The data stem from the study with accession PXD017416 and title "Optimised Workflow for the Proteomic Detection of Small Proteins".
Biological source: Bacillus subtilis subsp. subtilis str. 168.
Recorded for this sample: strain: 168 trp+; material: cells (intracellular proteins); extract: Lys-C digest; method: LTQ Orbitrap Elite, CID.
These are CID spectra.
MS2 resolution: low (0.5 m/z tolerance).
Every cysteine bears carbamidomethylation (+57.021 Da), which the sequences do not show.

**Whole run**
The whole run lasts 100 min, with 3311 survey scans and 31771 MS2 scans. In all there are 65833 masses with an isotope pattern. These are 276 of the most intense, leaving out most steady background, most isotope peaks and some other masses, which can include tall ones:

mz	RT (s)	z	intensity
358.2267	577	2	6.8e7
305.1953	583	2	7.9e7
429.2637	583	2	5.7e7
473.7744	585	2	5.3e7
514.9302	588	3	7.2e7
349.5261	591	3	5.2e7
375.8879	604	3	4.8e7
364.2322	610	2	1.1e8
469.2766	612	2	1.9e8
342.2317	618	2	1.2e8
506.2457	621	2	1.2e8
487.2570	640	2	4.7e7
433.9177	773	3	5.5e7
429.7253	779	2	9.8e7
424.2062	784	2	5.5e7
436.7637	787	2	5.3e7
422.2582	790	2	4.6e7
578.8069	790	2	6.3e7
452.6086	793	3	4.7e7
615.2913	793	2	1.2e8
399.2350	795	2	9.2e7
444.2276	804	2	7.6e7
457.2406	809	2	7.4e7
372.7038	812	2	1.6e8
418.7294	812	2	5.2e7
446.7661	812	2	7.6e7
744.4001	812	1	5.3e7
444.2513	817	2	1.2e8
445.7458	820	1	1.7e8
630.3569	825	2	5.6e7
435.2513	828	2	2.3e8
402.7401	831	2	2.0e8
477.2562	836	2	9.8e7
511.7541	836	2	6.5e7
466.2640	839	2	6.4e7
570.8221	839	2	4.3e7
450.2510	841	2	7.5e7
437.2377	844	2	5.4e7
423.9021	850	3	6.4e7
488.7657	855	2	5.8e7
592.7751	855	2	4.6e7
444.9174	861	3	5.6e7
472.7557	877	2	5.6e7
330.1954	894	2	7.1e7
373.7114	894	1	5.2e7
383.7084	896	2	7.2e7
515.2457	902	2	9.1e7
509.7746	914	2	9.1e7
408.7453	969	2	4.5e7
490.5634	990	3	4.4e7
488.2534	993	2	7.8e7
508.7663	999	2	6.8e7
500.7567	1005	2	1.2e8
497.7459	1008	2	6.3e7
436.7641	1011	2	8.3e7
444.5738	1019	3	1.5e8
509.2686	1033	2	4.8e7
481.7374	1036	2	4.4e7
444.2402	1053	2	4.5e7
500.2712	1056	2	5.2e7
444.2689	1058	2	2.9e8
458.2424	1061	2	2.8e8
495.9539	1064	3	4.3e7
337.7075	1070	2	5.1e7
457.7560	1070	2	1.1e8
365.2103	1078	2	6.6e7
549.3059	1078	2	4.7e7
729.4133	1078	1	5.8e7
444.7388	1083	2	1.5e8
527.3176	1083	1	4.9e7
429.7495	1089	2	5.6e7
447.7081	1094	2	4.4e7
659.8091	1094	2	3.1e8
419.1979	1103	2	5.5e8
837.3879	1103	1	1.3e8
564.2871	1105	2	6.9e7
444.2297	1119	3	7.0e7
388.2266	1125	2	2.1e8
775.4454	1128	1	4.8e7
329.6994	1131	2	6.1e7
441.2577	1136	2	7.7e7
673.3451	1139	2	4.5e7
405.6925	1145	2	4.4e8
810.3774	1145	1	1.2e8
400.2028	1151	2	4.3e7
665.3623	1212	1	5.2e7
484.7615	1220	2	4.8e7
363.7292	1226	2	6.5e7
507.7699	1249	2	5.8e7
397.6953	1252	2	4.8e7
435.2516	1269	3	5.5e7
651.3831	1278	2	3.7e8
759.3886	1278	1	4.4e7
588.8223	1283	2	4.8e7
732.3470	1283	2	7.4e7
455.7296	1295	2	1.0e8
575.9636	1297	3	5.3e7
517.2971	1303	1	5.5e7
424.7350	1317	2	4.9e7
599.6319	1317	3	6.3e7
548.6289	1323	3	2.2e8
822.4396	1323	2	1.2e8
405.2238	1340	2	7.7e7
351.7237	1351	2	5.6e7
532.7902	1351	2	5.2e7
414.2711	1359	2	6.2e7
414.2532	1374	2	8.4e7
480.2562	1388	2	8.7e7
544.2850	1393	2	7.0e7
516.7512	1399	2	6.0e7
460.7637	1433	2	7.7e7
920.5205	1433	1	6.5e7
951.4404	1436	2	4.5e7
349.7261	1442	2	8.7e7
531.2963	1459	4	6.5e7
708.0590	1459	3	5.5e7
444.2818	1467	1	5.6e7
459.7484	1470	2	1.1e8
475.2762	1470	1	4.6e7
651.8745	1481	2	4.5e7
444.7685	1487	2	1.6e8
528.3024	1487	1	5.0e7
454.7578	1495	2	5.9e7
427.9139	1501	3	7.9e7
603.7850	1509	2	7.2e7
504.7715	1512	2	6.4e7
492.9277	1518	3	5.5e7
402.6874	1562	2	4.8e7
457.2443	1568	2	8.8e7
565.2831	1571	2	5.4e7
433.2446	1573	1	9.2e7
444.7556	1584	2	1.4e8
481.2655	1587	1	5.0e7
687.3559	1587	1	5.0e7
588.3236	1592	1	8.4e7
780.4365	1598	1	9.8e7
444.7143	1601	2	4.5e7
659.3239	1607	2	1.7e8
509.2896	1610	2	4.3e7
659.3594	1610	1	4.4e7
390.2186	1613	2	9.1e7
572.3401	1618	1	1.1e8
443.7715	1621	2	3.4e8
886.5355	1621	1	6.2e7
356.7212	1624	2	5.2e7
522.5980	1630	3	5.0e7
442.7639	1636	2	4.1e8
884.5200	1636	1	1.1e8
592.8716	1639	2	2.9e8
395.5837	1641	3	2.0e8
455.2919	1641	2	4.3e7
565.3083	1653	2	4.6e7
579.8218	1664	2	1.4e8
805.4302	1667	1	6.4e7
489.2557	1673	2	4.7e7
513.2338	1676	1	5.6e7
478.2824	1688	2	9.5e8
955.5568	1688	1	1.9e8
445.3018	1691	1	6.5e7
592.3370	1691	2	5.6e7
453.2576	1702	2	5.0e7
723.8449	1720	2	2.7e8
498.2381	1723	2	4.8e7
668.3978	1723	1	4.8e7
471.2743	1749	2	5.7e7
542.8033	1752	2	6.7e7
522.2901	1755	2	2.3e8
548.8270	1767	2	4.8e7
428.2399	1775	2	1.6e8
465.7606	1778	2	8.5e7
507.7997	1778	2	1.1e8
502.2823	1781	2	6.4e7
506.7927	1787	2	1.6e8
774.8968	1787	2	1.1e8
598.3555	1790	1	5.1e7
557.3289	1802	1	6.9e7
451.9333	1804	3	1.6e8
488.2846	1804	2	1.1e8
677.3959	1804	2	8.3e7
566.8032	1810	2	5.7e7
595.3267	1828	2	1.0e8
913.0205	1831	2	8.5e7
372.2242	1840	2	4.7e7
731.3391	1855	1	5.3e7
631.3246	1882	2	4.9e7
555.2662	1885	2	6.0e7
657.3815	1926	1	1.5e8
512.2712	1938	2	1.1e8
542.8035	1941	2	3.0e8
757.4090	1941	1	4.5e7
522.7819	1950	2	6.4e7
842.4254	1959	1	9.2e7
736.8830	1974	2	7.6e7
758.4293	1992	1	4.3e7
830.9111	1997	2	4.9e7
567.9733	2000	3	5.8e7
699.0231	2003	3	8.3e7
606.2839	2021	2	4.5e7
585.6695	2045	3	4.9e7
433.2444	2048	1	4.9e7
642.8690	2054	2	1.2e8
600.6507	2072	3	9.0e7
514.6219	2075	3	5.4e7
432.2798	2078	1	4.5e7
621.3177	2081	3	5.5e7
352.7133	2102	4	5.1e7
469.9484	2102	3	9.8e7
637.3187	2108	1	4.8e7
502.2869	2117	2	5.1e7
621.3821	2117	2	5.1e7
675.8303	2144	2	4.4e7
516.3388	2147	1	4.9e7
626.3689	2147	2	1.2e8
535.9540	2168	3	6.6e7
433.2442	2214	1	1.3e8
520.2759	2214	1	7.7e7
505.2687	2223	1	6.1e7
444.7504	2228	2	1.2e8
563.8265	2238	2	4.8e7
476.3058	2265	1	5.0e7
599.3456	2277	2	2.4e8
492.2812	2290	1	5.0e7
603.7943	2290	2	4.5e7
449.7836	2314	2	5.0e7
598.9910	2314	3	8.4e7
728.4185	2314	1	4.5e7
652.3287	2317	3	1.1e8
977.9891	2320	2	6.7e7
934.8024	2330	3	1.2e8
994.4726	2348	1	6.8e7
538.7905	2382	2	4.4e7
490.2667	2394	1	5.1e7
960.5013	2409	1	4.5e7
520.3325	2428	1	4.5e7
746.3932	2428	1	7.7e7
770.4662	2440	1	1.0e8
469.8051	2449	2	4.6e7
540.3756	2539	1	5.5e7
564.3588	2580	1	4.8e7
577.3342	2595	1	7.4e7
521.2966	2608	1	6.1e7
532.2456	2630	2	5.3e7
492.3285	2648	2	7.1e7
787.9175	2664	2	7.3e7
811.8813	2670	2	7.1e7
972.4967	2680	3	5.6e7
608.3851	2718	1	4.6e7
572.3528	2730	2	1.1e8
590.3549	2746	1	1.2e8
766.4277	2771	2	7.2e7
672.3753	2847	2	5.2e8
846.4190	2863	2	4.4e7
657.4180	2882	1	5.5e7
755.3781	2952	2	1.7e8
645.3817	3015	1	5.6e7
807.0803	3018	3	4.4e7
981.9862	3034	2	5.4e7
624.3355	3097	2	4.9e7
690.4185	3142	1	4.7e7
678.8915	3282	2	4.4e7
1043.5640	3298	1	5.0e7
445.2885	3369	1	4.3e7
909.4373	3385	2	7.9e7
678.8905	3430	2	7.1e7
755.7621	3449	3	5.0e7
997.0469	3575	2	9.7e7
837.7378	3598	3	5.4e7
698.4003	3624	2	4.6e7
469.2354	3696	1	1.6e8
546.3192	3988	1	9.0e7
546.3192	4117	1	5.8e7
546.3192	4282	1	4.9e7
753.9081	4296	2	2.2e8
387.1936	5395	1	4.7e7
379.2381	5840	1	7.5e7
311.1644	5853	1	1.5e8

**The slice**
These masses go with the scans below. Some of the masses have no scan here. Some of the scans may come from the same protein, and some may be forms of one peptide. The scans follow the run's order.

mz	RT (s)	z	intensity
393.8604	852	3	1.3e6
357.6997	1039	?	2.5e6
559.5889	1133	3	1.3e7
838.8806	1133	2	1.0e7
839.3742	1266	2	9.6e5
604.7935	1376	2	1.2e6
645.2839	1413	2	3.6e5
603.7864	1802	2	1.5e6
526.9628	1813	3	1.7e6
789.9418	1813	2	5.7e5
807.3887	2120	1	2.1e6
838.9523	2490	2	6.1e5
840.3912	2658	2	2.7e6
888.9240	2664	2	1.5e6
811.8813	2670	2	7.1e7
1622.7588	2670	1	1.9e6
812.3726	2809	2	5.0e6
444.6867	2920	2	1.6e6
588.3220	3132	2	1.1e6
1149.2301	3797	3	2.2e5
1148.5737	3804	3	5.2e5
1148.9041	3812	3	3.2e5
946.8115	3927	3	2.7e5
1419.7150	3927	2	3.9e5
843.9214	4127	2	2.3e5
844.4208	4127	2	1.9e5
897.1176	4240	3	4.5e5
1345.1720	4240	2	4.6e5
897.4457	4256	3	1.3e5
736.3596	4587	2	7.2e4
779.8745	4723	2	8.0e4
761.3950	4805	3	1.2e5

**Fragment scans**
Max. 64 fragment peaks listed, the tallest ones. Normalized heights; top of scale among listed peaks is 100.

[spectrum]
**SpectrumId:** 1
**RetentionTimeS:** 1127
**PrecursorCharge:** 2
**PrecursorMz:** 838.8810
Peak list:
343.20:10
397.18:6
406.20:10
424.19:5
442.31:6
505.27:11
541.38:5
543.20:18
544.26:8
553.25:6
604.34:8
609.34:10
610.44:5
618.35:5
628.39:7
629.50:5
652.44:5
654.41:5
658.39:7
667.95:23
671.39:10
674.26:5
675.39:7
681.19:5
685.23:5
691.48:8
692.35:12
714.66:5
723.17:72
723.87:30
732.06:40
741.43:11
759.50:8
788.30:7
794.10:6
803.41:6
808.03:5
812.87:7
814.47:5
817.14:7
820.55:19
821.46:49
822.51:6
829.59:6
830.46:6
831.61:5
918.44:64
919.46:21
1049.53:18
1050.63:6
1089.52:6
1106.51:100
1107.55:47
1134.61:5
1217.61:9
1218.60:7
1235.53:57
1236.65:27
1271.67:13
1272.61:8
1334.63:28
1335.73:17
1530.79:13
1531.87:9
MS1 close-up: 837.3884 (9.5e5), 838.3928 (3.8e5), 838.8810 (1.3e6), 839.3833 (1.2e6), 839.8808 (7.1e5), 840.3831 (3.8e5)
Sequence: TLQVEGMSCQHCVK (0.99)
Peak annotations:
* 406.20 = y_3
* 543.20 = y_4
* 671.39 = y_5
* 918.44 = y_7
* 1049.53 = y_8
* 1106.51 = y_9
* 1235.53 = y_10
* 618.35 = y_10^2
* 1334.63 = y_11
* 667.95 = y_11^2
* 732.06 = y_12^2
* 343.20 = b_3
* 442.31 = b_4
* 628.39 = b_6
* 759.50 = b_7
* 1134.61 = b_10
* 1271.67 = b_11
* 1530.79 = b_13
* 654.41 = y_5-NH3
* 814.47 = y_6-NH3
* 1089.52 = y_9-NH3
* 1217.61 = y_10-H2O
* 609.34 = y_10-H2O^2
* 424.19 = b_4-H2O
* 553.25 = b_5-H2O
* 741.43 = b_7-H2O
* 544.26 = y_4 isotope
* 919.46 = y_7 isotope
* 1050.63 = y_8 isotope
* 1107.55 = y_9 isotope
* 1236.65 = y_10 isotope
* 1272.61 = b_11 isotope
* 1335.73 = y_11 isotope
* 1531.87 = b_13 isotope

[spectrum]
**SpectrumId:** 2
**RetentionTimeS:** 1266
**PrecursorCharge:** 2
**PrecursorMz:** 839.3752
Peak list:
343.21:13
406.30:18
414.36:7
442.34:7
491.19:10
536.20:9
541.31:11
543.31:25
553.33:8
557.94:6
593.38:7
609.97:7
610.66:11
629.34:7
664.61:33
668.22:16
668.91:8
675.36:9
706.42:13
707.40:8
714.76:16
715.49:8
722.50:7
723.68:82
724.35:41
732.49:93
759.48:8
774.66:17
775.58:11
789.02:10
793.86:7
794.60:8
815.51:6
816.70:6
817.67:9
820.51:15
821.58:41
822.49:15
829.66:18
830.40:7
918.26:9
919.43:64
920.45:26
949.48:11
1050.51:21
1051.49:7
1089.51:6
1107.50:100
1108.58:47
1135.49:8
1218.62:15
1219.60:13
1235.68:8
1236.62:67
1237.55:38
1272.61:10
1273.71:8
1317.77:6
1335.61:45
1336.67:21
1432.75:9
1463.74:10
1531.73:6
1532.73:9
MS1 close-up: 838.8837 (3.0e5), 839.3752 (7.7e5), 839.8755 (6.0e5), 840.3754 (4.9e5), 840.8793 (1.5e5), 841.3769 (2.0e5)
Against scan 1, the neutral mass is about 0.99 Da heavier. The peaks in common include scan 1's b_3, b_4, b_7, y_3, y_4 and y_12^2.
Sequence: TLQVEGMSCQ[+0.9840]HCVK (0.95)
Peak annotations:
* 406.30 = y_3
* 543.31 = y_4
* 919.43 = y_7
* 1050.51 = y_8
* 1107.50 = y_9
* 1236.62 = y_10
* 1335.61 = y_11
* 1463.74 = y_12
* 732.49 = y_12^2
* 789.02 = y_13^2
* 343.21 = b_3
* 442.34 = b_4
* 759.48 = b_7
* 1135.49 = b_10
* 1272.61 = b_11
* 1432.75 = b_12
* 1531.73 = b_13
* 815.51 = y_6-NH3
* 1089.51 = y_9-H2O
* 1218.62 = y_10-H2O
* 609.97 = y_10-H2O^2
* 553.33 = b_5-H2O
* 414.36 = a_4
* 830.40 = prec-H2O^2
* 920.45 = y_7 isotope
* 1051.49 = y_8 isotope
* 1108.58 = y_9 isotope
* 1219.60 = y_10-H2O isotope
* 1237.55 = y_10 isotope
* 1273.71 = b_11 isotope
* 1336.67 = y_11 isotope

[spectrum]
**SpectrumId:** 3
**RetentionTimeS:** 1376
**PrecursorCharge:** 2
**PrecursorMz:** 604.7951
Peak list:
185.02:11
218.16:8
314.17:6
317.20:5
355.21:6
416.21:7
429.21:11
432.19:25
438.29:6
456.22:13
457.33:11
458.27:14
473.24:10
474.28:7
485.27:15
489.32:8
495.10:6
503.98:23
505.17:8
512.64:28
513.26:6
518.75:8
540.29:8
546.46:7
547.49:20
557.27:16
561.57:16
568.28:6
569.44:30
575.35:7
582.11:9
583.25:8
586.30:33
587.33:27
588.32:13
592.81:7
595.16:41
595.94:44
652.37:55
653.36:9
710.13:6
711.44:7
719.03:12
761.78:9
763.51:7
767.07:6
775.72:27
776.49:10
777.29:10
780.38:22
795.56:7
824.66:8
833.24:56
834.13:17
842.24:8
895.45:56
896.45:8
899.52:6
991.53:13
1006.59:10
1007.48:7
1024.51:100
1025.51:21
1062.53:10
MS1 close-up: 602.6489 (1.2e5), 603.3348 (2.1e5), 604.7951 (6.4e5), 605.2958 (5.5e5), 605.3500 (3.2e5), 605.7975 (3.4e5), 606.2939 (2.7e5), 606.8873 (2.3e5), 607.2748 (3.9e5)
Sequence: AIEDQGYDVAK (0.99)
Peak annotations:
* 218.16 = y_2
* 317.20 = y_3
* 432.19 = y_4
* 652.37 = y_6
* 780.38 = y_7
* 895.45 = y_8
* 1024.51 = y_9
* 569.44 = y_10^2
* 185.02 = b_2
* 314.17 = b_3
* 429.21 = b_4
* 557.27 = b_5
* 777.29 = b_7
* 991.53 = b_9
* 1062.53 = b_10
* 763.51 = y_7-NH3
* 540.29 = b_5-NH3
* 586.30 = a_6
* 595.94 = prec-H2O^2
* 653.36 = y_6 isotope
* 896.45 = y_8 isotope
* 1025.51 = y_9 isotope

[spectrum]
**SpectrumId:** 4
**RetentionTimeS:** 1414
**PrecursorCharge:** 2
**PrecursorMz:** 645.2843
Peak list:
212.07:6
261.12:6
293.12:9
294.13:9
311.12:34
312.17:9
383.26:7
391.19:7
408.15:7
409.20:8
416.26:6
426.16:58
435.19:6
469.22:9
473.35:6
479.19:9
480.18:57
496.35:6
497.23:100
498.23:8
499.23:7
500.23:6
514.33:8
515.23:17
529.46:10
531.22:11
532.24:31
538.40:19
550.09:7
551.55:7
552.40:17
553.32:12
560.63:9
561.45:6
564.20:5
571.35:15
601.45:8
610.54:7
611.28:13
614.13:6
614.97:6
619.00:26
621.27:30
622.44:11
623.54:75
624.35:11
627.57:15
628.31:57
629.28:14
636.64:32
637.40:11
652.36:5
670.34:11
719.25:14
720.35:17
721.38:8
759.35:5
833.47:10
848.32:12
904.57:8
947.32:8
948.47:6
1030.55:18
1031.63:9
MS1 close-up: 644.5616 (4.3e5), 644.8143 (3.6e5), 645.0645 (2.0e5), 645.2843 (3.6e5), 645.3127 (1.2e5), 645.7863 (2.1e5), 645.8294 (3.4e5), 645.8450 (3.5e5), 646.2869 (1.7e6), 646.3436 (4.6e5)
Against scan 1, the neutral mass is about 387.19 Da lighter. Shared peaks include that scan's b_6 and b_7. Shifted by that mass, divided by the ion's charge: scan 1's y_7 to 531.22 (y_4 here), y_9 to 719.25 (y_6 here), y_10 to 848.32 (y_7 here), y_11 to 947.32 (y_8 here), y_12^2 to 538.40 (y_9^2 here).
Sequence: TLQVEGMSCQH (0.99)
Peak annotations:
* 531.22 = y_4
* 719.25 = y_6
* 848.32 = y_7
* 947.32 = y_8
* 538.40 = y_9^2
* 571.35 = b_5
* 628.31 = b_6
* 759.35 = b_7
* 426.16 = y_3-H2O
* 611.28 = b_6-NH3
* 636.64 = prec-H2O^2
* 629.28 = b_6 isotope

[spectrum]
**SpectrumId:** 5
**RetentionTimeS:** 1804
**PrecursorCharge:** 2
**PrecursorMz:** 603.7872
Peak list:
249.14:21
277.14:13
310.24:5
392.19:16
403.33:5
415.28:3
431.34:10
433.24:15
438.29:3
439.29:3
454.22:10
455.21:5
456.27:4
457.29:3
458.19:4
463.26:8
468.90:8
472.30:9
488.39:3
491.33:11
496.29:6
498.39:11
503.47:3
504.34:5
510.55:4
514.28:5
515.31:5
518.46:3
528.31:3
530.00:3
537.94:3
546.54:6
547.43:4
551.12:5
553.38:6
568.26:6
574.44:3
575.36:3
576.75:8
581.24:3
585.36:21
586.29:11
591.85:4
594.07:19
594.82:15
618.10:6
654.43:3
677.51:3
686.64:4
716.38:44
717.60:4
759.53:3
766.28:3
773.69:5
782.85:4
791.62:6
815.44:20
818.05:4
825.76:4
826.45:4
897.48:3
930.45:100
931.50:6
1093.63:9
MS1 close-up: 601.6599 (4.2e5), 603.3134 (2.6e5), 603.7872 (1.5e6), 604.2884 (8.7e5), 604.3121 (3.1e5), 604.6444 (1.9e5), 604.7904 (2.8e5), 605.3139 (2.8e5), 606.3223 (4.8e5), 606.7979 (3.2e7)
Sequence: LYDVYNEYK (0.99)
Peak annotations:
* 310.24 = y_2
* 439.29 = y_3
* 553.38 = y_4
* 716.38 = y_5
* 815.44 = y_6
* 930.45 = y_7
* 1093.63 = y_8
* 392.19 = b_3
* 491.33 = b_4
* 654.43 = b_5
* 897.48 = b_7
* 249.14 = a_2
* 463.26 = a_4
* 277.14 = b_2 or y_4^2
* 594.82 = prec-H2O^2
* 931.50 = y_7 isotope

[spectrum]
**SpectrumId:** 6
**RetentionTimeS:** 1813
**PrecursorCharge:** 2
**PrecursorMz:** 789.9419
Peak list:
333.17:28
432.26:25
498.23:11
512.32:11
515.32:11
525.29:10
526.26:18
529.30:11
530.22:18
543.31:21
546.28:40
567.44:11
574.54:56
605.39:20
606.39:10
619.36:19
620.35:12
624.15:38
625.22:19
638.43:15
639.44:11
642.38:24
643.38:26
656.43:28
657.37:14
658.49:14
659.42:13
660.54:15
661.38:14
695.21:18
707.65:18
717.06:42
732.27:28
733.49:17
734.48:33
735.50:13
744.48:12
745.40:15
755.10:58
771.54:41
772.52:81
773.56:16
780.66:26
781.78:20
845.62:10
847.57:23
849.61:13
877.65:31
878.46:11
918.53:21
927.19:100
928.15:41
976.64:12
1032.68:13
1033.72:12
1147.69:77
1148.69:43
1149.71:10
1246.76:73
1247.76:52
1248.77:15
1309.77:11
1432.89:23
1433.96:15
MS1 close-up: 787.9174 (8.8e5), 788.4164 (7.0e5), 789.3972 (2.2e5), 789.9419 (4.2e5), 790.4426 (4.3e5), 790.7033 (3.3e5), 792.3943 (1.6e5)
Sequence: LRHVVEIANDVWK (0.99)
Peak annotations:
* 333.17 = y_2
* 432.26 = y_3
* 661.38 = y_5
* 732.27 = y_6
* 845.62 = y_7
* 1309.77 = y_11
* 605.39 = b_5
* 734.48 = b_6
* 847.57 = b_7
* 918.53 = b_8
* 1032.68 = b_9
* 1147.69 = b_10
* 574.54 = b_10^2
* 1246.76 = b_11
* 624.15 = b_11^2
* 1432.89 = b_12
* 717.06 = b_12^2
* 529.30 = y_4-H2O
* 643.38 = y_5-H2O
* 606.39 = b_5 isotope
* 735.50 = b_6 isotope
* 1148.69 = b_10 isotope
* 1247.76 = b_11 isotope
* 1433.96 = b_12 isotope

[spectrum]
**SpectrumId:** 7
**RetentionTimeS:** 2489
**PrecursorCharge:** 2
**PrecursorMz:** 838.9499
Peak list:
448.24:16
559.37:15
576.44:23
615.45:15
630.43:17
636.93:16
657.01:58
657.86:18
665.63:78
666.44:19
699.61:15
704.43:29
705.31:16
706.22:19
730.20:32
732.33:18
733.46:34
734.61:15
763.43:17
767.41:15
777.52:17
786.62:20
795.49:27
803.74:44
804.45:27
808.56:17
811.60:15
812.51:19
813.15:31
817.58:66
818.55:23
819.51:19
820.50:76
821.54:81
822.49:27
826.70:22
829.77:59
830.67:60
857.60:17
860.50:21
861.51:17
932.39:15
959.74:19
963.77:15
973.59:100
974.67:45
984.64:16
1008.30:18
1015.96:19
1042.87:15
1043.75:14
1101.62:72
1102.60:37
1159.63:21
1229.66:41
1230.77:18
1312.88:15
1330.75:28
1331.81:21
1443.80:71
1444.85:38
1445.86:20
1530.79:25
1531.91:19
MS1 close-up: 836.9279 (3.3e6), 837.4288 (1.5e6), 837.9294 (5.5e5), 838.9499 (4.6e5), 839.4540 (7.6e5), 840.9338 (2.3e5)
Sequence: AFEGLADRLQQTISK (0.99)
Peak annotations:
* 448.24 = y_4
* 576.44 = y_5
* 704.43 = y_6
* 817.58 = y_7
* 973.59 = y_8
* 1159.63 = y_10
* 636.93 = y_11^2
* 665.63 = y_12^2
* 730.20 = y_13^2
* 803.74 = y_14^2
* 860.50 = b_8
* 1101.62 = b_10
* 1229.66 = b_11
* 615.45 = b_11^2
* 1330.75 = b_12
* 1443.80 = b_13
* 1530.79 = b_14
* 559.37 = y_5-NH3
* 829.77 = prec-H2O^2
* 705.31 = y_6 isotope
* 818.55 = y_7 isotope
* 974.67 = y_8 isotope
* 1102.60 = b_10 isotope
* 1230.77 = b_11 isotope
* 1331.81 = b_12 isotope
* 1444.85 = b_13 isotope
* 1531.91 = b_14 isotope

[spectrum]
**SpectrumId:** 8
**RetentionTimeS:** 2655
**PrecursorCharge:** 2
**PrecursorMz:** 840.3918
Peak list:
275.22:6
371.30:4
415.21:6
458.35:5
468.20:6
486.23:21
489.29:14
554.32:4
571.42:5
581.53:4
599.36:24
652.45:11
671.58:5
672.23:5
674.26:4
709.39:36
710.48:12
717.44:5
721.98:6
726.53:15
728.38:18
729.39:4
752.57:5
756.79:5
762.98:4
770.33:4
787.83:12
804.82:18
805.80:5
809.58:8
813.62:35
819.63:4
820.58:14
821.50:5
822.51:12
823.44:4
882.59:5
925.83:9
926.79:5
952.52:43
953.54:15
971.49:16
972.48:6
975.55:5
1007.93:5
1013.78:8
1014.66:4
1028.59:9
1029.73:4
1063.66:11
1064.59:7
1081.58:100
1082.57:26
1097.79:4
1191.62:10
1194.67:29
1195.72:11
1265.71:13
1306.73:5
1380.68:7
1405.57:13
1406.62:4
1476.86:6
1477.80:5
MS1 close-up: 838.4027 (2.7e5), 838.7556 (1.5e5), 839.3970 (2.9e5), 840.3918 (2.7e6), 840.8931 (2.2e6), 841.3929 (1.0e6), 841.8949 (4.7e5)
Sequence: no confident match

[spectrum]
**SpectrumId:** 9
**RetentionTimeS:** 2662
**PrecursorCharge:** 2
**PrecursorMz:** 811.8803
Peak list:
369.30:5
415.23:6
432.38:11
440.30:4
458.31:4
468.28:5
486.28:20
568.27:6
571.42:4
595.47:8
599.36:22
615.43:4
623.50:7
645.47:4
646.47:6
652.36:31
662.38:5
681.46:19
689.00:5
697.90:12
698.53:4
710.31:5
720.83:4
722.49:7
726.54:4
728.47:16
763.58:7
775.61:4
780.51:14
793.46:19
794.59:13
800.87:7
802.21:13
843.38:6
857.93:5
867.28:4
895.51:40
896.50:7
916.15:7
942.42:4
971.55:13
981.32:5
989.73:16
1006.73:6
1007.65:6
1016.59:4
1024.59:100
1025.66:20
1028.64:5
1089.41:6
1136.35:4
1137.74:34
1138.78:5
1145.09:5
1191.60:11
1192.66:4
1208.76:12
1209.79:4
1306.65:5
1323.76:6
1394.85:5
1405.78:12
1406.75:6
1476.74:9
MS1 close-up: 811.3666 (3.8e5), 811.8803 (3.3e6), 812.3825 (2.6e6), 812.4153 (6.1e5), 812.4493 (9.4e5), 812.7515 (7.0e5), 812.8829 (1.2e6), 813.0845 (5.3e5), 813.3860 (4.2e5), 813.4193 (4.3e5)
Compared with scan 3, the neutral mass is about 414.17 Da heavier. Recurring here: that scan's y_4, y_6, y_7, y_8 and y_9. Moved by the same mass: that scan's b_2 to 599.36 (b_6 here), b_3 to 728.47 (b_7 here), b_4 to 843.38 (b_8 here), b_5 to 971.55 (b_9 here), b_7 to 1191.60 (b_11 here).
Sequence: DIADAIEDQGYDVAK (0.99)
Peak annotations:
* 432.38 = y_4
* 595.47 = y_5
* 652.36 = y_6
* 780.51 = y_7
* 895.51 = y_8
* 1024.59 = y_9
* 1137.74 = y_10
* 1208.76 = y_11
* 1323.76 = y_12
* 662.38 = y_12^2
* 1394.85 = y_13
* 697.90 = y_13^2
* 415.23 = b_4
* 486.28 = b_5
* 599.36 = b_6
* 728.47 = b_7
* 843.38 = b_8
* 971.55 = b_9
* 1028.64 = b_10
* 1191.60 = b_11
* 1405.78 = b_13
* 1476.74 = b_14
* 763.58 = y_7-NH3
* 468.28 = b_5-H2O
* 458.31 = a_5
* 571.42 = a_6
* 896.50 = y_8 isotope
* 1025.66 = y_9 isotope
* 1138.78 = y_10 isotope
* 1192.66 = b_11 isotope
* 1209.79 = y_11 isotope
* 1406.75 = b_13 isotope

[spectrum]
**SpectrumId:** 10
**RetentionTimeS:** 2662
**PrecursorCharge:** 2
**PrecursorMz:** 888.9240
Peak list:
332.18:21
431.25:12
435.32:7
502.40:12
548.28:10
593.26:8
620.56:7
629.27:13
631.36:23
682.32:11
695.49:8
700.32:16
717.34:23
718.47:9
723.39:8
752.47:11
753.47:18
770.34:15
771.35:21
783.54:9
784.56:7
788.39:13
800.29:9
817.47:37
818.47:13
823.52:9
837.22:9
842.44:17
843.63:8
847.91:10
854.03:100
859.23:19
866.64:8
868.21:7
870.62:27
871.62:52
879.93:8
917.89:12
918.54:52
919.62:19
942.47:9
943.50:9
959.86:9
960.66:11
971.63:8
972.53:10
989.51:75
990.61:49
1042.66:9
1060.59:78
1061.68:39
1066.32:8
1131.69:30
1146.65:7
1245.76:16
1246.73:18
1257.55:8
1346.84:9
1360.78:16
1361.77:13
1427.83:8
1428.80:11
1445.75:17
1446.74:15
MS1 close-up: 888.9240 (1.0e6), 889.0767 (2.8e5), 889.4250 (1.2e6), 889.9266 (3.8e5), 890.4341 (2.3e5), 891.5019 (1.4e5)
Sequence: STDLDNAAATWEAVANK (0.99)
Peak annotations:
* 332.18 = y_3
* 431.25 = y_4
* 502.40 = y_5
* 631.36 = y_6
* 817.47 = y_7
* 918.54 = y_8
* 989.51 = y_9
* 1060.59 = y_10
* 1131.69 = y_11
* 1245.76 = y_12
* 1360.78 = y_13
* 717.34 = b_7
* 788.39 = b_8
* 1146.65 = b_11
* 1445.75 = b_14
* 971.63 = y_9-H2O
* 972.53 = y_9-NH3
* 629.27 = b_6-NH3
* 700.32 = b_7-NH3
* 770.34 = b_8-H2O
* 771.35 = b_8-NH3
* 842.44 = b_9-NH3
* 942.47 = b_10-H2O
* 1257.55 = b_12-H2O
* 1427.83 = b_14-H2O
* 879.93 = prec-H2O^2
* 718.47 = b_7 isotope
* 818.47 = y_7 isotope
* 843.63 = b_9-NH3 isotope
* 919.62 = y_8 isotope
* 990.61 = y_9 isotope
* 1061.68 = y_10 isotope
* 1361.77 = y_13 isotope
* 1446.74 = b_14 isotope

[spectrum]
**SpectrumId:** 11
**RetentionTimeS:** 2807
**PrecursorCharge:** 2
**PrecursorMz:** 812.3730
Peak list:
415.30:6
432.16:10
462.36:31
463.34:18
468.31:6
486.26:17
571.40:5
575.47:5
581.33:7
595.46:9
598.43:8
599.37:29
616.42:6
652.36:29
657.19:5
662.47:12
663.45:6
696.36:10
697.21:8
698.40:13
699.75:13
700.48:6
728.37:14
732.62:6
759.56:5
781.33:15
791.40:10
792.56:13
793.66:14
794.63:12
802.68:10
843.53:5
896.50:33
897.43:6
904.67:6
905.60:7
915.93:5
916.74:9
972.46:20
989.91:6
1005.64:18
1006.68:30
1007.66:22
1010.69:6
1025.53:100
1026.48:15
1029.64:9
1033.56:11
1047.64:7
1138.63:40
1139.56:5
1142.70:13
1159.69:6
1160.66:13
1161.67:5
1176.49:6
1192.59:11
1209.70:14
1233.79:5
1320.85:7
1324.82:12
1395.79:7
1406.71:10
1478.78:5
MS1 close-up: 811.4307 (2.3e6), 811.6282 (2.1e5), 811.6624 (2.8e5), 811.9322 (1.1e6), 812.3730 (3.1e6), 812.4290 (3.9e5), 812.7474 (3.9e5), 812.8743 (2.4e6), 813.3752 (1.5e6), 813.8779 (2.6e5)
Against scan 9, the neutral mass is about 0.99 Da heavier. Recurring here: scan 9's b_5, b_6, b_7, b_8, y_5 and y_6.
Sequence: DIADAIEDQ[+0.9840]GYDVAK (0.99)
Peak annotations:
* 595.46 = y_5
* 652.36 = y_6
* 781.33 = y_7
* 896.50 = y_8
* 1025.53 = y_9
* 1138.63 = y_10
* 1209.70 = y_11
* 1395.79 = y_13
* 698.40 = y_13^2
* 486.26 = b_5
* 599.37 = b_6
* 728.37 = b_7
* 843.53 = b_8
* 972.46 = b_9
* 1029.64 = b_10
* 1192.59 = b_11
* 1406.71 = b_13
* 468.31 = b_5-H2O
* 581.33 = b_6-H2O
* 571.40 = a_6
* 700.48 = a_7
* 897.43 = y_8 isotope
* 1026.48 = y_9 isotope
* 1139.56 = y_10 isotope

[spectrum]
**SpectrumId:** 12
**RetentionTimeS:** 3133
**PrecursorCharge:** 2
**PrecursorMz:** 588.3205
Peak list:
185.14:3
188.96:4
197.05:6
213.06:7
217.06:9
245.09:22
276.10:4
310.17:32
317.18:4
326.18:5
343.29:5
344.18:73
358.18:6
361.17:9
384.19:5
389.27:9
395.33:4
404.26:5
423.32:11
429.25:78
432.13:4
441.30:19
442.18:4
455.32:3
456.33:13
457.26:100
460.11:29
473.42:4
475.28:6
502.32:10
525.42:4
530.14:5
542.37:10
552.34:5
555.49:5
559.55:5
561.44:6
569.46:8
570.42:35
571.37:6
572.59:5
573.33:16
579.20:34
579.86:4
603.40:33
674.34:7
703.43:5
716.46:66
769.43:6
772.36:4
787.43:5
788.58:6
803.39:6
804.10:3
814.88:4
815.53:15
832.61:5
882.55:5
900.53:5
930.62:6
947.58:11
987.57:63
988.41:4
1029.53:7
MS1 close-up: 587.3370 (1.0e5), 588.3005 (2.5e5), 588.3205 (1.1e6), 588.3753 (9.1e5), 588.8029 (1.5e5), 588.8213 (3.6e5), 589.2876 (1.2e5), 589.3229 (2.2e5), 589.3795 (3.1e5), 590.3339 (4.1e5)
Sequence: GMGDVLTLIEK (0.99)
Peak annotations:
* 276.10 = y_2
* 389.27 = y_3
* 502.32 = y_4
* 603.40 = y_5
* 716.46 = y_6
* 815.53 = y_7
* 930.62 = y_8
* 987.57 = y_9
* 361.17 = b_4
* 460.11 = b_5
* 573.33 = b_6
* 674.34 = b_7
* 787.43 = b_8
* 900.53 = b_9
* 1029.53 = b_10
* 769.43 = b_8-H2O
* 882.55 = b_9-H2O
* 579.20 = prec-H2O^2
* 988.41 = y_9 isotope

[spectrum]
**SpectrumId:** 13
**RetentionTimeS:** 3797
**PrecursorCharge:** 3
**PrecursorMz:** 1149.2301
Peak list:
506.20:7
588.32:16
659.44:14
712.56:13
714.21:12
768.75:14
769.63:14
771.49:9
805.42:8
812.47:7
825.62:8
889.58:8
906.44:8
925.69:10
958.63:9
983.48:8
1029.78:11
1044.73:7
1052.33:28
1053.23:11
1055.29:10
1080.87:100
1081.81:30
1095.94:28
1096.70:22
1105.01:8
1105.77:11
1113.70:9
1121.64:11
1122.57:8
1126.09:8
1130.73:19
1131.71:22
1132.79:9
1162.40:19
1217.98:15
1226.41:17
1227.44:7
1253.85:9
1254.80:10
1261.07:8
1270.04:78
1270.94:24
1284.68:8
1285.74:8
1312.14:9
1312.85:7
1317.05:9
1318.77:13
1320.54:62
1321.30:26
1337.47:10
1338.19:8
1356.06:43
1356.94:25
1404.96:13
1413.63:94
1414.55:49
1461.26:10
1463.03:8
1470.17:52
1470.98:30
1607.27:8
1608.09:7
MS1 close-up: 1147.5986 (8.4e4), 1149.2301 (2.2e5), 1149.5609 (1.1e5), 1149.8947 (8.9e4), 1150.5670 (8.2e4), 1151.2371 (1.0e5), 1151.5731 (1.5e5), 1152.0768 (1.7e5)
Sequence: YDNLLDATSQYGPQ[+0.9840]DLLLGRDGLISTGYWAK isolated at M+1 (0.50); alternatively YDNLLDATSQ[+0.9840]YGPQDLLLGRDGLISTGYWAK isolated at M+1 (0.35)
Peak annotations (best match):
* 812.47 = y_7
* 925.69 = y_8
* 712.56 = y_13^2
* 825.62 = y_15^2
* 1080.87 = y_20^2
* 1270.04 = y_23^2
* 1320.54 = y_24^2
* 1356.06 = y_25^2
* 1413.63 = y_26^2
* 1470.17 = y_27^2
* 506.20 = b_4
* 805.42 = b_7
* 906.44 = b_8
* 1121.64 = b_10
* 1284.68 = b_11
* 1317.05 = b_24^2
* 889.58 = b_16-H2O^2 or b_8-NH3
* 1122.57 = b_10 isotope
* 1285.74 = b_11 isotope

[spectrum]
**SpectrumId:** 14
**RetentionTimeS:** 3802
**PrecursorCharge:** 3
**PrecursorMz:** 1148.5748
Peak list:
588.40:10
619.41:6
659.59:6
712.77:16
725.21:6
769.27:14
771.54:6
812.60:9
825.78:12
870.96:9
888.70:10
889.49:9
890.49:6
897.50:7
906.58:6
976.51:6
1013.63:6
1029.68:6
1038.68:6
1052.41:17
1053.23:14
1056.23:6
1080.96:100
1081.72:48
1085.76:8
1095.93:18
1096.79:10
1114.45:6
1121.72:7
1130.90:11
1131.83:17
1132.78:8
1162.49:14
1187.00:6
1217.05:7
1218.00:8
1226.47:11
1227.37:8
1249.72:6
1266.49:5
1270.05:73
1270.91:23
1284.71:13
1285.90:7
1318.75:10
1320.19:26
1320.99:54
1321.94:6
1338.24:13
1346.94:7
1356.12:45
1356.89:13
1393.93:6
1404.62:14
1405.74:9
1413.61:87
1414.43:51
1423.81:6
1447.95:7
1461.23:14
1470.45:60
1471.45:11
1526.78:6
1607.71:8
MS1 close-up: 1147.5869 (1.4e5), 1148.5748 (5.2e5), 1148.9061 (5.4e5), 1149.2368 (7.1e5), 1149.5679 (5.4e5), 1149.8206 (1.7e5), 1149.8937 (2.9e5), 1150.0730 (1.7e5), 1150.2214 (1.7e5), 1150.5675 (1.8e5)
Sequence: YDNLLDATSQYGPQDLLLGRDGLISTGYWAK (0.99)
Peak annotations:
* 725.21 = y_6
* 812.60 = y_7
* 1038.68 = y_9
* 1423.81 = y_13
* 825.78 = y_15^2
* 588.40 = y_16^3
* 1052.41 = y_19^2
* 1080.96 = y_20^2
* 1162.49 = y_21^2
* 1226.47 = y_22^2
* 1270.05 = y_23^2
* 1320.19 = y_24^2
* 1356.12 = y_25^2
* 1413.61 = y_26^2
* 619.41 = b_5
* 906.58 = b_8
* 1284.71 = b_11
* 976.51 = b_9-NH3
* 1266.49 = b_11-H2O
* 769.27 = y_14^2 or y_21-H2O^3
* 1285.90 = b_11 isotope

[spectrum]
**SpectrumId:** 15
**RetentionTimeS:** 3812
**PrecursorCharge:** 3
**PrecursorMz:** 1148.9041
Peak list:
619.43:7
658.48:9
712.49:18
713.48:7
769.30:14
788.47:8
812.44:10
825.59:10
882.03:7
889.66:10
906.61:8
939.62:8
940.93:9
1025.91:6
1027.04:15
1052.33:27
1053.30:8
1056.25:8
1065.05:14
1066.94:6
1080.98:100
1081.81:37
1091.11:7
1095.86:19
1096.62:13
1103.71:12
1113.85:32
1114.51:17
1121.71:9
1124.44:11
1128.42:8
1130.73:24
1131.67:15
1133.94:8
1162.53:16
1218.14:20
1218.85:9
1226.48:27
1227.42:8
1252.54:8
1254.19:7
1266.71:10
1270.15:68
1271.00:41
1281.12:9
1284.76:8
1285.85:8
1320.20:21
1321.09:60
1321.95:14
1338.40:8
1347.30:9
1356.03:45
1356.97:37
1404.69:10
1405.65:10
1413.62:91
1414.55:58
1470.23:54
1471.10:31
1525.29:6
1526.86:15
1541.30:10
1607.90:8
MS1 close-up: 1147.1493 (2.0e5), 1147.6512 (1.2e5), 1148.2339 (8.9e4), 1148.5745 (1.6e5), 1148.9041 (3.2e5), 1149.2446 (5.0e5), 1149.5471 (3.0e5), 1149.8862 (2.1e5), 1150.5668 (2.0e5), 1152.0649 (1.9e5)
Compared with scan 14, the neutral mass is about 0.99 Da heavier. Shared peaks include scan 14's y_7, y_15^2, y_20^2, y_21^2, y_22^2, y_23^2, y_25^2 and y_26^2.
Sequence: YDNLLDATSQYGPQ[+0.9840]DLLLGRDGLISTGYWAK (0.85)
Peak annotations:
* 812.44 = y_7
* 712.49 = y_13^2
* 825.59 = y_15^2
* 882.03 = y_16^2
* 939.62 = y_17^2
* 1080.98 = y_20^2
* 1162.53 = y_21^2
* 1226.48 = y_22^2
* 1270.15 = y_23^2
* 1321.09 = y_24^2
* 1356.03 = y_25^2
* 1413.62 = y_26^2
* 1470.23 = y_27^2
* 1526.86 = y_28^2
* 1056.25 = y_29^3
* 619.43 = b_5
* 906.61 = b_8
* 1284.76 = b_11
* 1347.30 = y_25-H2O^2
* 788.47 = b_7-NH3
* 1266.71 = b_11-H2O
* 1285.85 = b_11 isotope

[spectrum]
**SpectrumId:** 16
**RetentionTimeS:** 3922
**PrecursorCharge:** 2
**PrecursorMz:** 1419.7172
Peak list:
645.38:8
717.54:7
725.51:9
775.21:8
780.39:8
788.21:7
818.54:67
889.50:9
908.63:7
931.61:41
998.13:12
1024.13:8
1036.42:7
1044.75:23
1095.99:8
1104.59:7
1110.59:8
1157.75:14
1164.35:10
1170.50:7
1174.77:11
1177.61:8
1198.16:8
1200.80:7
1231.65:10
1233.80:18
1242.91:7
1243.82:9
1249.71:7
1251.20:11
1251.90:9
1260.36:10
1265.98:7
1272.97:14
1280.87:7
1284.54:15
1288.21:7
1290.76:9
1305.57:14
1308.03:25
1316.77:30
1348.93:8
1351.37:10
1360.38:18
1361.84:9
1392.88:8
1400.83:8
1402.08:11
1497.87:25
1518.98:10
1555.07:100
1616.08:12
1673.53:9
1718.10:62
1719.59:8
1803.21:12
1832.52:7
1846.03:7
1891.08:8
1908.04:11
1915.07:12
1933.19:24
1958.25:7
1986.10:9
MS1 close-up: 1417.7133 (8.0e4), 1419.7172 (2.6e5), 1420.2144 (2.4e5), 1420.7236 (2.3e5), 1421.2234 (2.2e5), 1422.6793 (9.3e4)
Relative to scan 14, this peptide measures about 605.28 Da lighter. The peaks in common include scan 14's b_11. Shifted by that mass, divided by the ion's charge: that scan's y_13 to 818.54 (y_8 here), y_26^2 to 1110.59 (y_21^2 here).
Sequence: YDNLLDATSQYGPQDLLLGRDGLIST (0.99)
Peak annotations:
* 818.54 = y_8
* 931.61 = y_9
* 1044.75 = y_10
* 1157.75 = y_11
* 1272.97 = y_12
* 1400.83 = y_13
* 1497.87 = y_14
* 1555.07 = y_15
* 1718.10 = y_16
* 1846.03 = y_17
* 1933.19 = y_18
* 1110.59 = y_21^2
* 1280.87 = y_24^2
* 1284.54 = b_11
* 1908.04 = b_17
* 1260.36 = b_23^2
* 1316.77 = b_24^2
* 1360.38 = b_25^2
* 1915.07 = y_18-H2O
* 717.54 = b_6-NH3
* 889.50 = b_8-NH3
* 1104.59 = b_10-NH3
* 1891.08 = b_17-NH3

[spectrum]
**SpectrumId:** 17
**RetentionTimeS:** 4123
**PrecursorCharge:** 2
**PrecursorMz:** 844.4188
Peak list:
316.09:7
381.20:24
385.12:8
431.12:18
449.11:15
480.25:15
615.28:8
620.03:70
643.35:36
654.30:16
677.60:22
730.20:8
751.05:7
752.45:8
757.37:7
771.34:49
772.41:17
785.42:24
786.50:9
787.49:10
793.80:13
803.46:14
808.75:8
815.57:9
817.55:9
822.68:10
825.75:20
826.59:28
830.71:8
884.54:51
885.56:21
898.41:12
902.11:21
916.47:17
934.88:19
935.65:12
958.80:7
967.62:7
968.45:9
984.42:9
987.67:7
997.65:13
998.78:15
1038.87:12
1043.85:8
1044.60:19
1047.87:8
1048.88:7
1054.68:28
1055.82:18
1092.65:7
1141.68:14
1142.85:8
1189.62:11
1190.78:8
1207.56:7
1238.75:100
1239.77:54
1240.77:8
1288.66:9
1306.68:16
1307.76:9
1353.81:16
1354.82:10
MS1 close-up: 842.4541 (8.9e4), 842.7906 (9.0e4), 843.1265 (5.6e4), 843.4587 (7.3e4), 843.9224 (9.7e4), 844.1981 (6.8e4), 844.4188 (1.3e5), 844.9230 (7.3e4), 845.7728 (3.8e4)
Sequence: EGFDPSGLIQYVFSK isolated at M+1 (0.90)
Peak annotations:
* 381.20 = y_3
* 480.25 = y_4
* 643.35 = y_5
* 771.34 = y_6
* 884.54 = y_7
* 997.65 = y_8
* 1054.68 = y_9
* 1141.68 = y_10
* 1238.75 = y_11
* 620.03 = y_11^2
* 1353.81 = y_12
* 677.60 = y_12^2
* 751.05 = y_13^2
* 449.11 = b_4
* 803.46 = b_8
* 916.47 = b_9
* 1044.60 = b_10
* 1207.56 = b_11
* 1306.68 = b_12
* 316.09 = b_3-H2O
* 431.12 = b_4-H2O
* 615.28 = b_6-H2O
* 785.42 = b_8-H2O
* 898.41 = b_9-H2O
* 1189.62 = b_11-H2O
* 1288.66 = b_12-H2O
* 772.41 = y_6 isotope
* 786.50 = b_8-H2O isotope
* 885.56 = y_7 isotope
* 1055.82 = y_9 isotope
* 1142.85 = y_10 isotope
* 1190.78 = b_11-H2O isotope
* 1239.77 = y_11 isotope
* 1307.76 = b_12 isotope
* 1354.82 = y_12 isotope

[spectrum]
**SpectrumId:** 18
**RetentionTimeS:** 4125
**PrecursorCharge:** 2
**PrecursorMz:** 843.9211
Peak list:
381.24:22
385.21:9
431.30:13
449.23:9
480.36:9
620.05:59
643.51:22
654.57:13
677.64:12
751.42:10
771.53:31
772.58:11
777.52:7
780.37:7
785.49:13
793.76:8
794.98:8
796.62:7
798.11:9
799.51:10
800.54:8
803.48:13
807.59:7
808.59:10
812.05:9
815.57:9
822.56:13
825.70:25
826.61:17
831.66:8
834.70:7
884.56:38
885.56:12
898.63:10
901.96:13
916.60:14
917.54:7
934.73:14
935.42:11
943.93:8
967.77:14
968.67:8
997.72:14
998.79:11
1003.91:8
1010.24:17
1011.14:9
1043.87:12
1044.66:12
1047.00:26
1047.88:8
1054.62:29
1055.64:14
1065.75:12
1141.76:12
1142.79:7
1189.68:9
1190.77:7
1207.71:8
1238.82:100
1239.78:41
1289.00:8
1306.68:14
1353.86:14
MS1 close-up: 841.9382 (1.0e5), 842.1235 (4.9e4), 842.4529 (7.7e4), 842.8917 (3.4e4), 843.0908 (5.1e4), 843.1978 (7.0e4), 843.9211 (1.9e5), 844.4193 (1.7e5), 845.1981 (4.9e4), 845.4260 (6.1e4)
Sequence: EGFDPSGLIQYVFSK (0.99)
Peak annotations:
* 381.24 = y_3
* 480.36 = y_4
* 643.51 = y_5
* 771.53 = y_6
* 884.56 = y_7
* 997.72 = y_8
* 1054.62 = y_9
* 1141.76 = y_10
* 1238.82 = y_11
* 620.05 = y_11^2
* 1353.86 = y_12
* 677.64 = y_12^2
* 449.23 = b_4
* 803.48 = b_8
* 916.60 = b_9
* 1044.66 = b_10
* 1207.71 = b_11
* 1306.68 = b_12
* 431.30 = b_4-H2O
* 785.49 = b_8-H2O
* 898.63 = b_9-H2O
* 1189.68 = b_11-H2O
* 772.58 = y_6 isotope
* 885.56 = y_7 isotope
* 917.54 = b_9 isotope
* 998.79 = y_8 isotope
* 1055.64 = y_9 isotope
* 1142.79 = y_10 isotope
* 1239.78 = y_11 isotope

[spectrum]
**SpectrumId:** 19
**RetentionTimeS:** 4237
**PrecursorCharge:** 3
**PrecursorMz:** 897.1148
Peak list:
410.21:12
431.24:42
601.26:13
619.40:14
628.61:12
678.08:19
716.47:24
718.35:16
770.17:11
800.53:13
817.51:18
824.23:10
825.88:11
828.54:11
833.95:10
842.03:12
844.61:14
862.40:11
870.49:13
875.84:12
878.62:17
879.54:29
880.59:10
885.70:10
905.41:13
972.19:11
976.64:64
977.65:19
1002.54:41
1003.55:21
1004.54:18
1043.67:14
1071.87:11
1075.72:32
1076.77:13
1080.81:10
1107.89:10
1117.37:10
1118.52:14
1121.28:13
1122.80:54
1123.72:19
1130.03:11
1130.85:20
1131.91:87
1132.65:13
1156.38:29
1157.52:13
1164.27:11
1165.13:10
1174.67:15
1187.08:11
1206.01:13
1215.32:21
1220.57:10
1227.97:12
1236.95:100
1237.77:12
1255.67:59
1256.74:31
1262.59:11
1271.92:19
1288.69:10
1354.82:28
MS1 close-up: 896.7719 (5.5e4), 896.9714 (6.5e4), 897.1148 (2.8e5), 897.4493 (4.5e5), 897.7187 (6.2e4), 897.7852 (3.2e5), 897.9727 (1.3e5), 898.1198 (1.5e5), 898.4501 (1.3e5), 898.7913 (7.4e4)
Sequence: EIANPEEIFLVVDSMTGQDAVNVAK (0.90)
Peak annotations:
* 431.24 = y_4
* 601.26 = y_6
* 716.47 = y_7
* 1002.54 = y_10
* 1220.57 = y_12
* 824.23 = y_16^2
* 1131.91 = y_21^2
* 1043.67 = b_9
* 1255.67 = b_11
* 1354.82 = b_12
* 678.08 = b_12^2
* 1080.81 = b_20^2
* 1130.03 = b_21^2
* 1187.08 = b_22^2
* 1236.95 = b_23^2
* 1122.80 = y_21-H2O^2
* 410.21 = b_4-H2O
* 844.61 = b_15^2 or y_8
* 1003.55 = y_10 isotope
* 1256.74 = b_11 isotope

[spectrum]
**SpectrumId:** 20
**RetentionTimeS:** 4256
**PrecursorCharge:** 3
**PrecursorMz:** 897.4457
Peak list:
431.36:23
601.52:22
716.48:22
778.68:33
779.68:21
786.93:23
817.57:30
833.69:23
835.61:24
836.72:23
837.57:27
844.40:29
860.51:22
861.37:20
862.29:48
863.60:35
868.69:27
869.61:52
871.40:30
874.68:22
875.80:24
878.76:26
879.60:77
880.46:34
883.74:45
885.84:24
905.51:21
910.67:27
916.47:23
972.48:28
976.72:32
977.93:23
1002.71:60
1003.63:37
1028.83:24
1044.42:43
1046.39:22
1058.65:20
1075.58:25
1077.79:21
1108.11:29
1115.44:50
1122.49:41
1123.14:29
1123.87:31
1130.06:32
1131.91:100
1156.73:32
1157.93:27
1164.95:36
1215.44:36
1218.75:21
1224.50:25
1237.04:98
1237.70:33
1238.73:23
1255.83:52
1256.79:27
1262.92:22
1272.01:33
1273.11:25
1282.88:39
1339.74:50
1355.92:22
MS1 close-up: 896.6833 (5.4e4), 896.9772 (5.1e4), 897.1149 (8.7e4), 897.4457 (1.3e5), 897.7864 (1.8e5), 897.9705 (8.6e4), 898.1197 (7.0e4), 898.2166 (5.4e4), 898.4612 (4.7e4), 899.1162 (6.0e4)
Compared with scan 19, this peptide measures about 0.99 Da heavier. Shared peaks include scan 19's b_23^2, y_4, y_6, y_7, y_10 and y_21^2.
Sequence: EIAN[+0.9840]PEEIFLVVDSMTGQDAVNVAK (0.60); alternatively EIANPEEIFLVVDSMTGQ[+0.9840]DAVNVAK (0.15)
Localization is not certain.
Peak annotations (best match):
* 431.36 = y_4
* 601.52 = y_6
* 716.48 = y_7
* 844.40 = y_8
* 1002.71 = y_10
* 1131.91 = y_21^2
* 1224.50 = y_23^2
* 1044.42 = b_9
* 1237.04 = b_23^2
* 1003.63 = y_10 isotope

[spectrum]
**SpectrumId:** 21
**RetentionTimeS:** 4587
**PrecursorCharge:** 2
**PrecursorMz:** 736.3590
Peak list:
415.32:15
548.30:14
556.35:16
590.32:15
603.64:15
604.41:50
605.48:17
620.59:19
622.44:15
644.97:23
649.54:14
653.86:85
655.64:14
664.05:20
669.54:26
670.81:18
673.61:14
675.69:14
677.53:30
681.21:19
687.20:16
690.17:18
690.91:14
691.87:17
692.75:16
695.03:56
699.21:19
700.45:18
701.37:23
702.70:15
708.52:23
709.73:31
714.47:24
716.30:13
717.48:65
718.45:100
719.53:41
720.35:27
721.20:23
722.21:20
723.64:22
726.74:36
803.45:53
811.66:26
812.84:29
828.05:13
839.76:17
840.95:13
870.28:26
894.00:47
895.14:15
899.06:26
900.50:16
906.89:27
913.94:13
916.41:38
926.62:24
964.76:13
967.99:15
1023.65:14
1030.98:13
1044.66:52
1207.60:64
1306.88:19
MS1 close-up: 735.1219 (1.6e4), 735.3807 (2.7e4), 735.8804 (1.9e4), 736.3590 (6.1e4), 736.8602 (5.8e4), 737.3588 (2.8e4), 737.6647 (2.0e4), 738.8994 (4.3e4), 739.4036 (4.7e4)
Compared with scan 18, the neutral mass is about 215.12 Da lighter. The peaks in common include scan 18's b_8, b_9, b_10, b_11 and b_12. Shifted by that mass: that scan's y_6 to 556.35 (y_4 here), y_7 to 669.54 (y_5 here), y_10 to 926.62 (y_8 here), y_11 to 1023.65 (y_9 here).
Sequence: EGFDPSGLIQYVF (0.99)
Peak annotations:
* 556.35 = y_4
* 669.54 = y_5
* 926.62 = y_8
* 1023.65 = y_9
* 690.17 = b_7
* 803.45 = b_8
* 916.41 = b_9
* 1044.66 = b_10
* 1207.60 = b_11
* 1306.88 = b_12

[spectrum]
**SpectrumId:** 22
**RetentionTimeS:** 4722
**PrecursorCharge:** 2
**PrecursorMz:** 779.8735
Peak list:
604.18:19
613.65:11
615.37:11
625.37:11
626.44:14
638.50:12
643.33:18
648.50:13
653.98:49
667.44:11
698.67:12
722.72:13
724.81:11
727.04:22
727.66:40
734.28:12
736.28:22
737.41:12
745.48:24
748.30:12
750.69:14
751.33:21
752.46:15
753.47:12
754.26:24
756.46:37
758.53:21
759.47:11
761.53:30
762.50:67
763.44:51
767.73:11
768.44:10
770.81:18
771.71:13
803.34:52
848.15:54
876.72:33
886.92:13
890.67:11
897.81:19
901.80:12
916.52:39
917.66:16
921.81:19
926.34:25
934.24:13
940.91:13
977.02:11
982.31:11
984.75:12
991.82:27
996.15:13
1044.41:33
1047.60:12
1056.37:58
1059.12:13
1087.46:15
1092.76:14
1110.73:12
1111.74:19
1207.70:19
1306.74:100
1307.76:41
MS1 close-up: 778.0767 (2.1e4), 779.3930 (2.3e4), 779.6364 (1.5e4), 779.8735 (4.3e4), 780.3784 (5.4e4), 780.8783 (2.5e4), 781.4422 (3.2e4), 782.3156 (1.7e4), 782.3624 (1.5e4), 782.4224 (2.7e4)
Against scan 21, the neutral mass is about 87.03 Da heavier. Recurring here: scan 21's b_8, b_9, b_10 and b_12. Shifted by that mass: that scan's y_4 to 643.33 (y_5 here), y_5 to 756.46 (y_6 here), y_9 to 1110.73 (y_10 here).
Sequence: EGFDPSGLIQYVFS (0.99)
Peak annotations:
* 643.33 = y_5
* 756.46 = y_6
* 926.34 = y_8
* 1110.73 = y_10
* 803.34 = b_8
* 916.52 = b_9
* 1044.41 = b_10
* 1306.74 = b_12
* 625.37 = y_5-H2O
* 615.37 = b_6-H2O
* 1207.70 = b_11 or y_11-H2O
* 770.81 = prec-H2O^2
* 917.66 = b_9 isotope
* 1307.76 = b_12 isotope

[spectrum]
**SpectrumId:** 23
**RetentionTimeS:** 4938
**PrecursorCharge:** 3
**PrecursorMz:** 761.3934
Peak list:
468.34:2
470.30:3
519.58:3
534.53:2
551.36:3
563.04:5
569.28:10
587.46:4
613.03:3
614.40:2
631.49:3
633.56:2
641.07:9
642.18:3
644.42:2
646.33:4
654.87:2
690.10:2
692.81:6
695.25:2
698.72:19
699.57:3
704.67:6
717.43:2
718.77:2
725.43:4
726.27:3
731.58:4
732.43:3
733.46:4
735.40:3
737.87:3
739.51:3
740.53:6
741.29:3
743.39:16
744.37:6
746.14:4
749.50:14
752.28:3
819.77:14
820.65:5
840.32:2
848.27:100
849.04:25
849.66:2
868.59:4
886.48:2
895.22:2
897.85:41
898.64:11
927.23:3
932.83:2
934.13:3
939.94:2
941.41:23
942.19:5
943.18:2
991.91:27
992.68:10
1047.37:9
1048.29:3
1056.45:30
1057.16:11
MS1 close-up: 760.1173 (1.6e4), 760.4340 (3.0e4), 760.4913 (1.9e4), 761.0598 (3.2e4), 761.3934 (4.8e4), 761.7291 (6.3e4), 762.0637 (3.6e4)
Sequence: AVETSVGELDGVSAVHVN[+0.9840]LEAGK (0.75)
Peak annotations:
* 819.77 = y_16^2
* 848.27 = y_17^2
* 897.85 = y_18^2
* 941.41 = y_19^2
* 991.91 = y_20^2
* 1056.45 = y_21^2
* 644.42 = b_7
* 886.48 = b_9
* 569.28 = b_6-H2O

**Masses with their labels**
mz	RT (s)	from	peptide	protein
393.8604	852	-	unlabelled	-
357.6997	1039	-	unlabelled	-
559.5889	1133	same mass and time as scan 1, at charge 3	TLQVEGMSCQHCVK	copZ
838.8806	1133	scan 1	TLQVEGMSCQHCVK	copZ
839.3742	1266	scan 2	TLQVEGMSCQ[+0.9840]HCVK	copZ
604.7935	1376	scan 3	AIEDQGYDVAK	copZ
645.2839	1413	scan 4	TLQVEGMSCQH	copZ
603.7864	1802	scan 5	LYDVYNEYK	yokG
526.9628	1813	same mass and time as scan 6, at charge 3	LRHVVEIANDVWK	yxjG
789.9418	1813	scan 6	LRHVVEIANDVWK	yxjG
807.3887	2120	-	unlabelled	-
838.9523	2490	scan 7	AFEGLADRLQQTISK	ffh
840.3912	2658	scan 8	unlabelled	-
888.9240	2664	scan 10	STDLDNAAATWEAVANK	yokG
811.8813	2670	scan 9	DIADAIEDQGYDVAK	copZ
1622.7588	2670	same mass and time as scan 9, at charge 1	DIADAIEDQGYDVAK	copZ
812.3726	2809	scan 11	DIADAIEDQ[+0.9840]GYDVAK	copZ
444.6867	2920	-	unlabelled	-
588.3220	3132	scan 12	GMGDVLTLIEK	ffh
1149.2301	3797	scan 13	YDNLLDATSQYGPQ[+0.9840]DLLLGRDGLISTGYWAK isolated at M+1 (uncertain)	yokG
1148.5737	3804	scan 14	YDNLLDATSQYGPQDLLLGRDGLISTGYWAK	yokG
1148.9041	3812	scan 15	YDNLLDATSQYGPQ[+0.9840]DLLLGRDGLISTGYWAK	yokG
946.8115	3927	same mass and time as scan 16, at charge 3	YDNLLDATSQYGPQDLLLGRDGLIST	yokG
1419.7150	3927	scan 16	YDNLLDATSQYGPQDLLLGRDGLIST	yokG
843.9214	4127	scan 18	EGFDPSGLIQYVFSK	pgdS
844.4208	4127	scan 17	EGFDPSGLIQYVFSK isolated at M+1	pgdS
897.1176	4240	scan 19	EIANPEEIFLVVDSMTGQDAVNVAK	ffh
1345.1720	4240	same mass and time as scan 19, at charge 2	EIANPEEIFLVVDSMTGQDAVNVAK	ffh
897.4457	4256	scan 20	EIAN[+0.9840]PEEIFLVVDSMTGQDAVNVAK (uncertain)	ffh, if the peptide is right
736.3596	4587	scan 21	EGFDPSGLIQYVF	pgdS
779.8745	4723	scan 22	EGFDPSGLIQYVFS	pgdS
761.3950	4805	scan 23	AVETSVGELDGVSAVHVN[+0.9840]LEAGK (uncertain)	copZ, if the peptide is right

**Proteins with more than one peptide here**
- Scans 1, 2, 3, 4, 9 and 11: 4 peptides of Copper chaperone CopZ (copZ, O32221). These scans cover residues 5-18 and 55-69 of its 69 residues. Scan 23 may belong here too.
- Scans 5, 10, 13, 14, 15 and 16: 4 peptides of SPbeta prophage-derived pesticidal crystal protein-like YokG (yokG, O32000). These scans cover residues 3-33, 70-78 and 330-346 of its 357 residues.
- Scans 7, 12 and 19: 3 peptides of Signal recognition particle protein (ffh, P37105). These scans cover residues 2-16, 211-235 and 297-307 of its 446 residues. Scan 20 may belong here too.
- Scans 17, 18, 21 and 22: 3 peptides of Gamma-DL-glutamyl hydrolase (pgdS, P96740). These scans cover residues 60-74 of its 413 residues.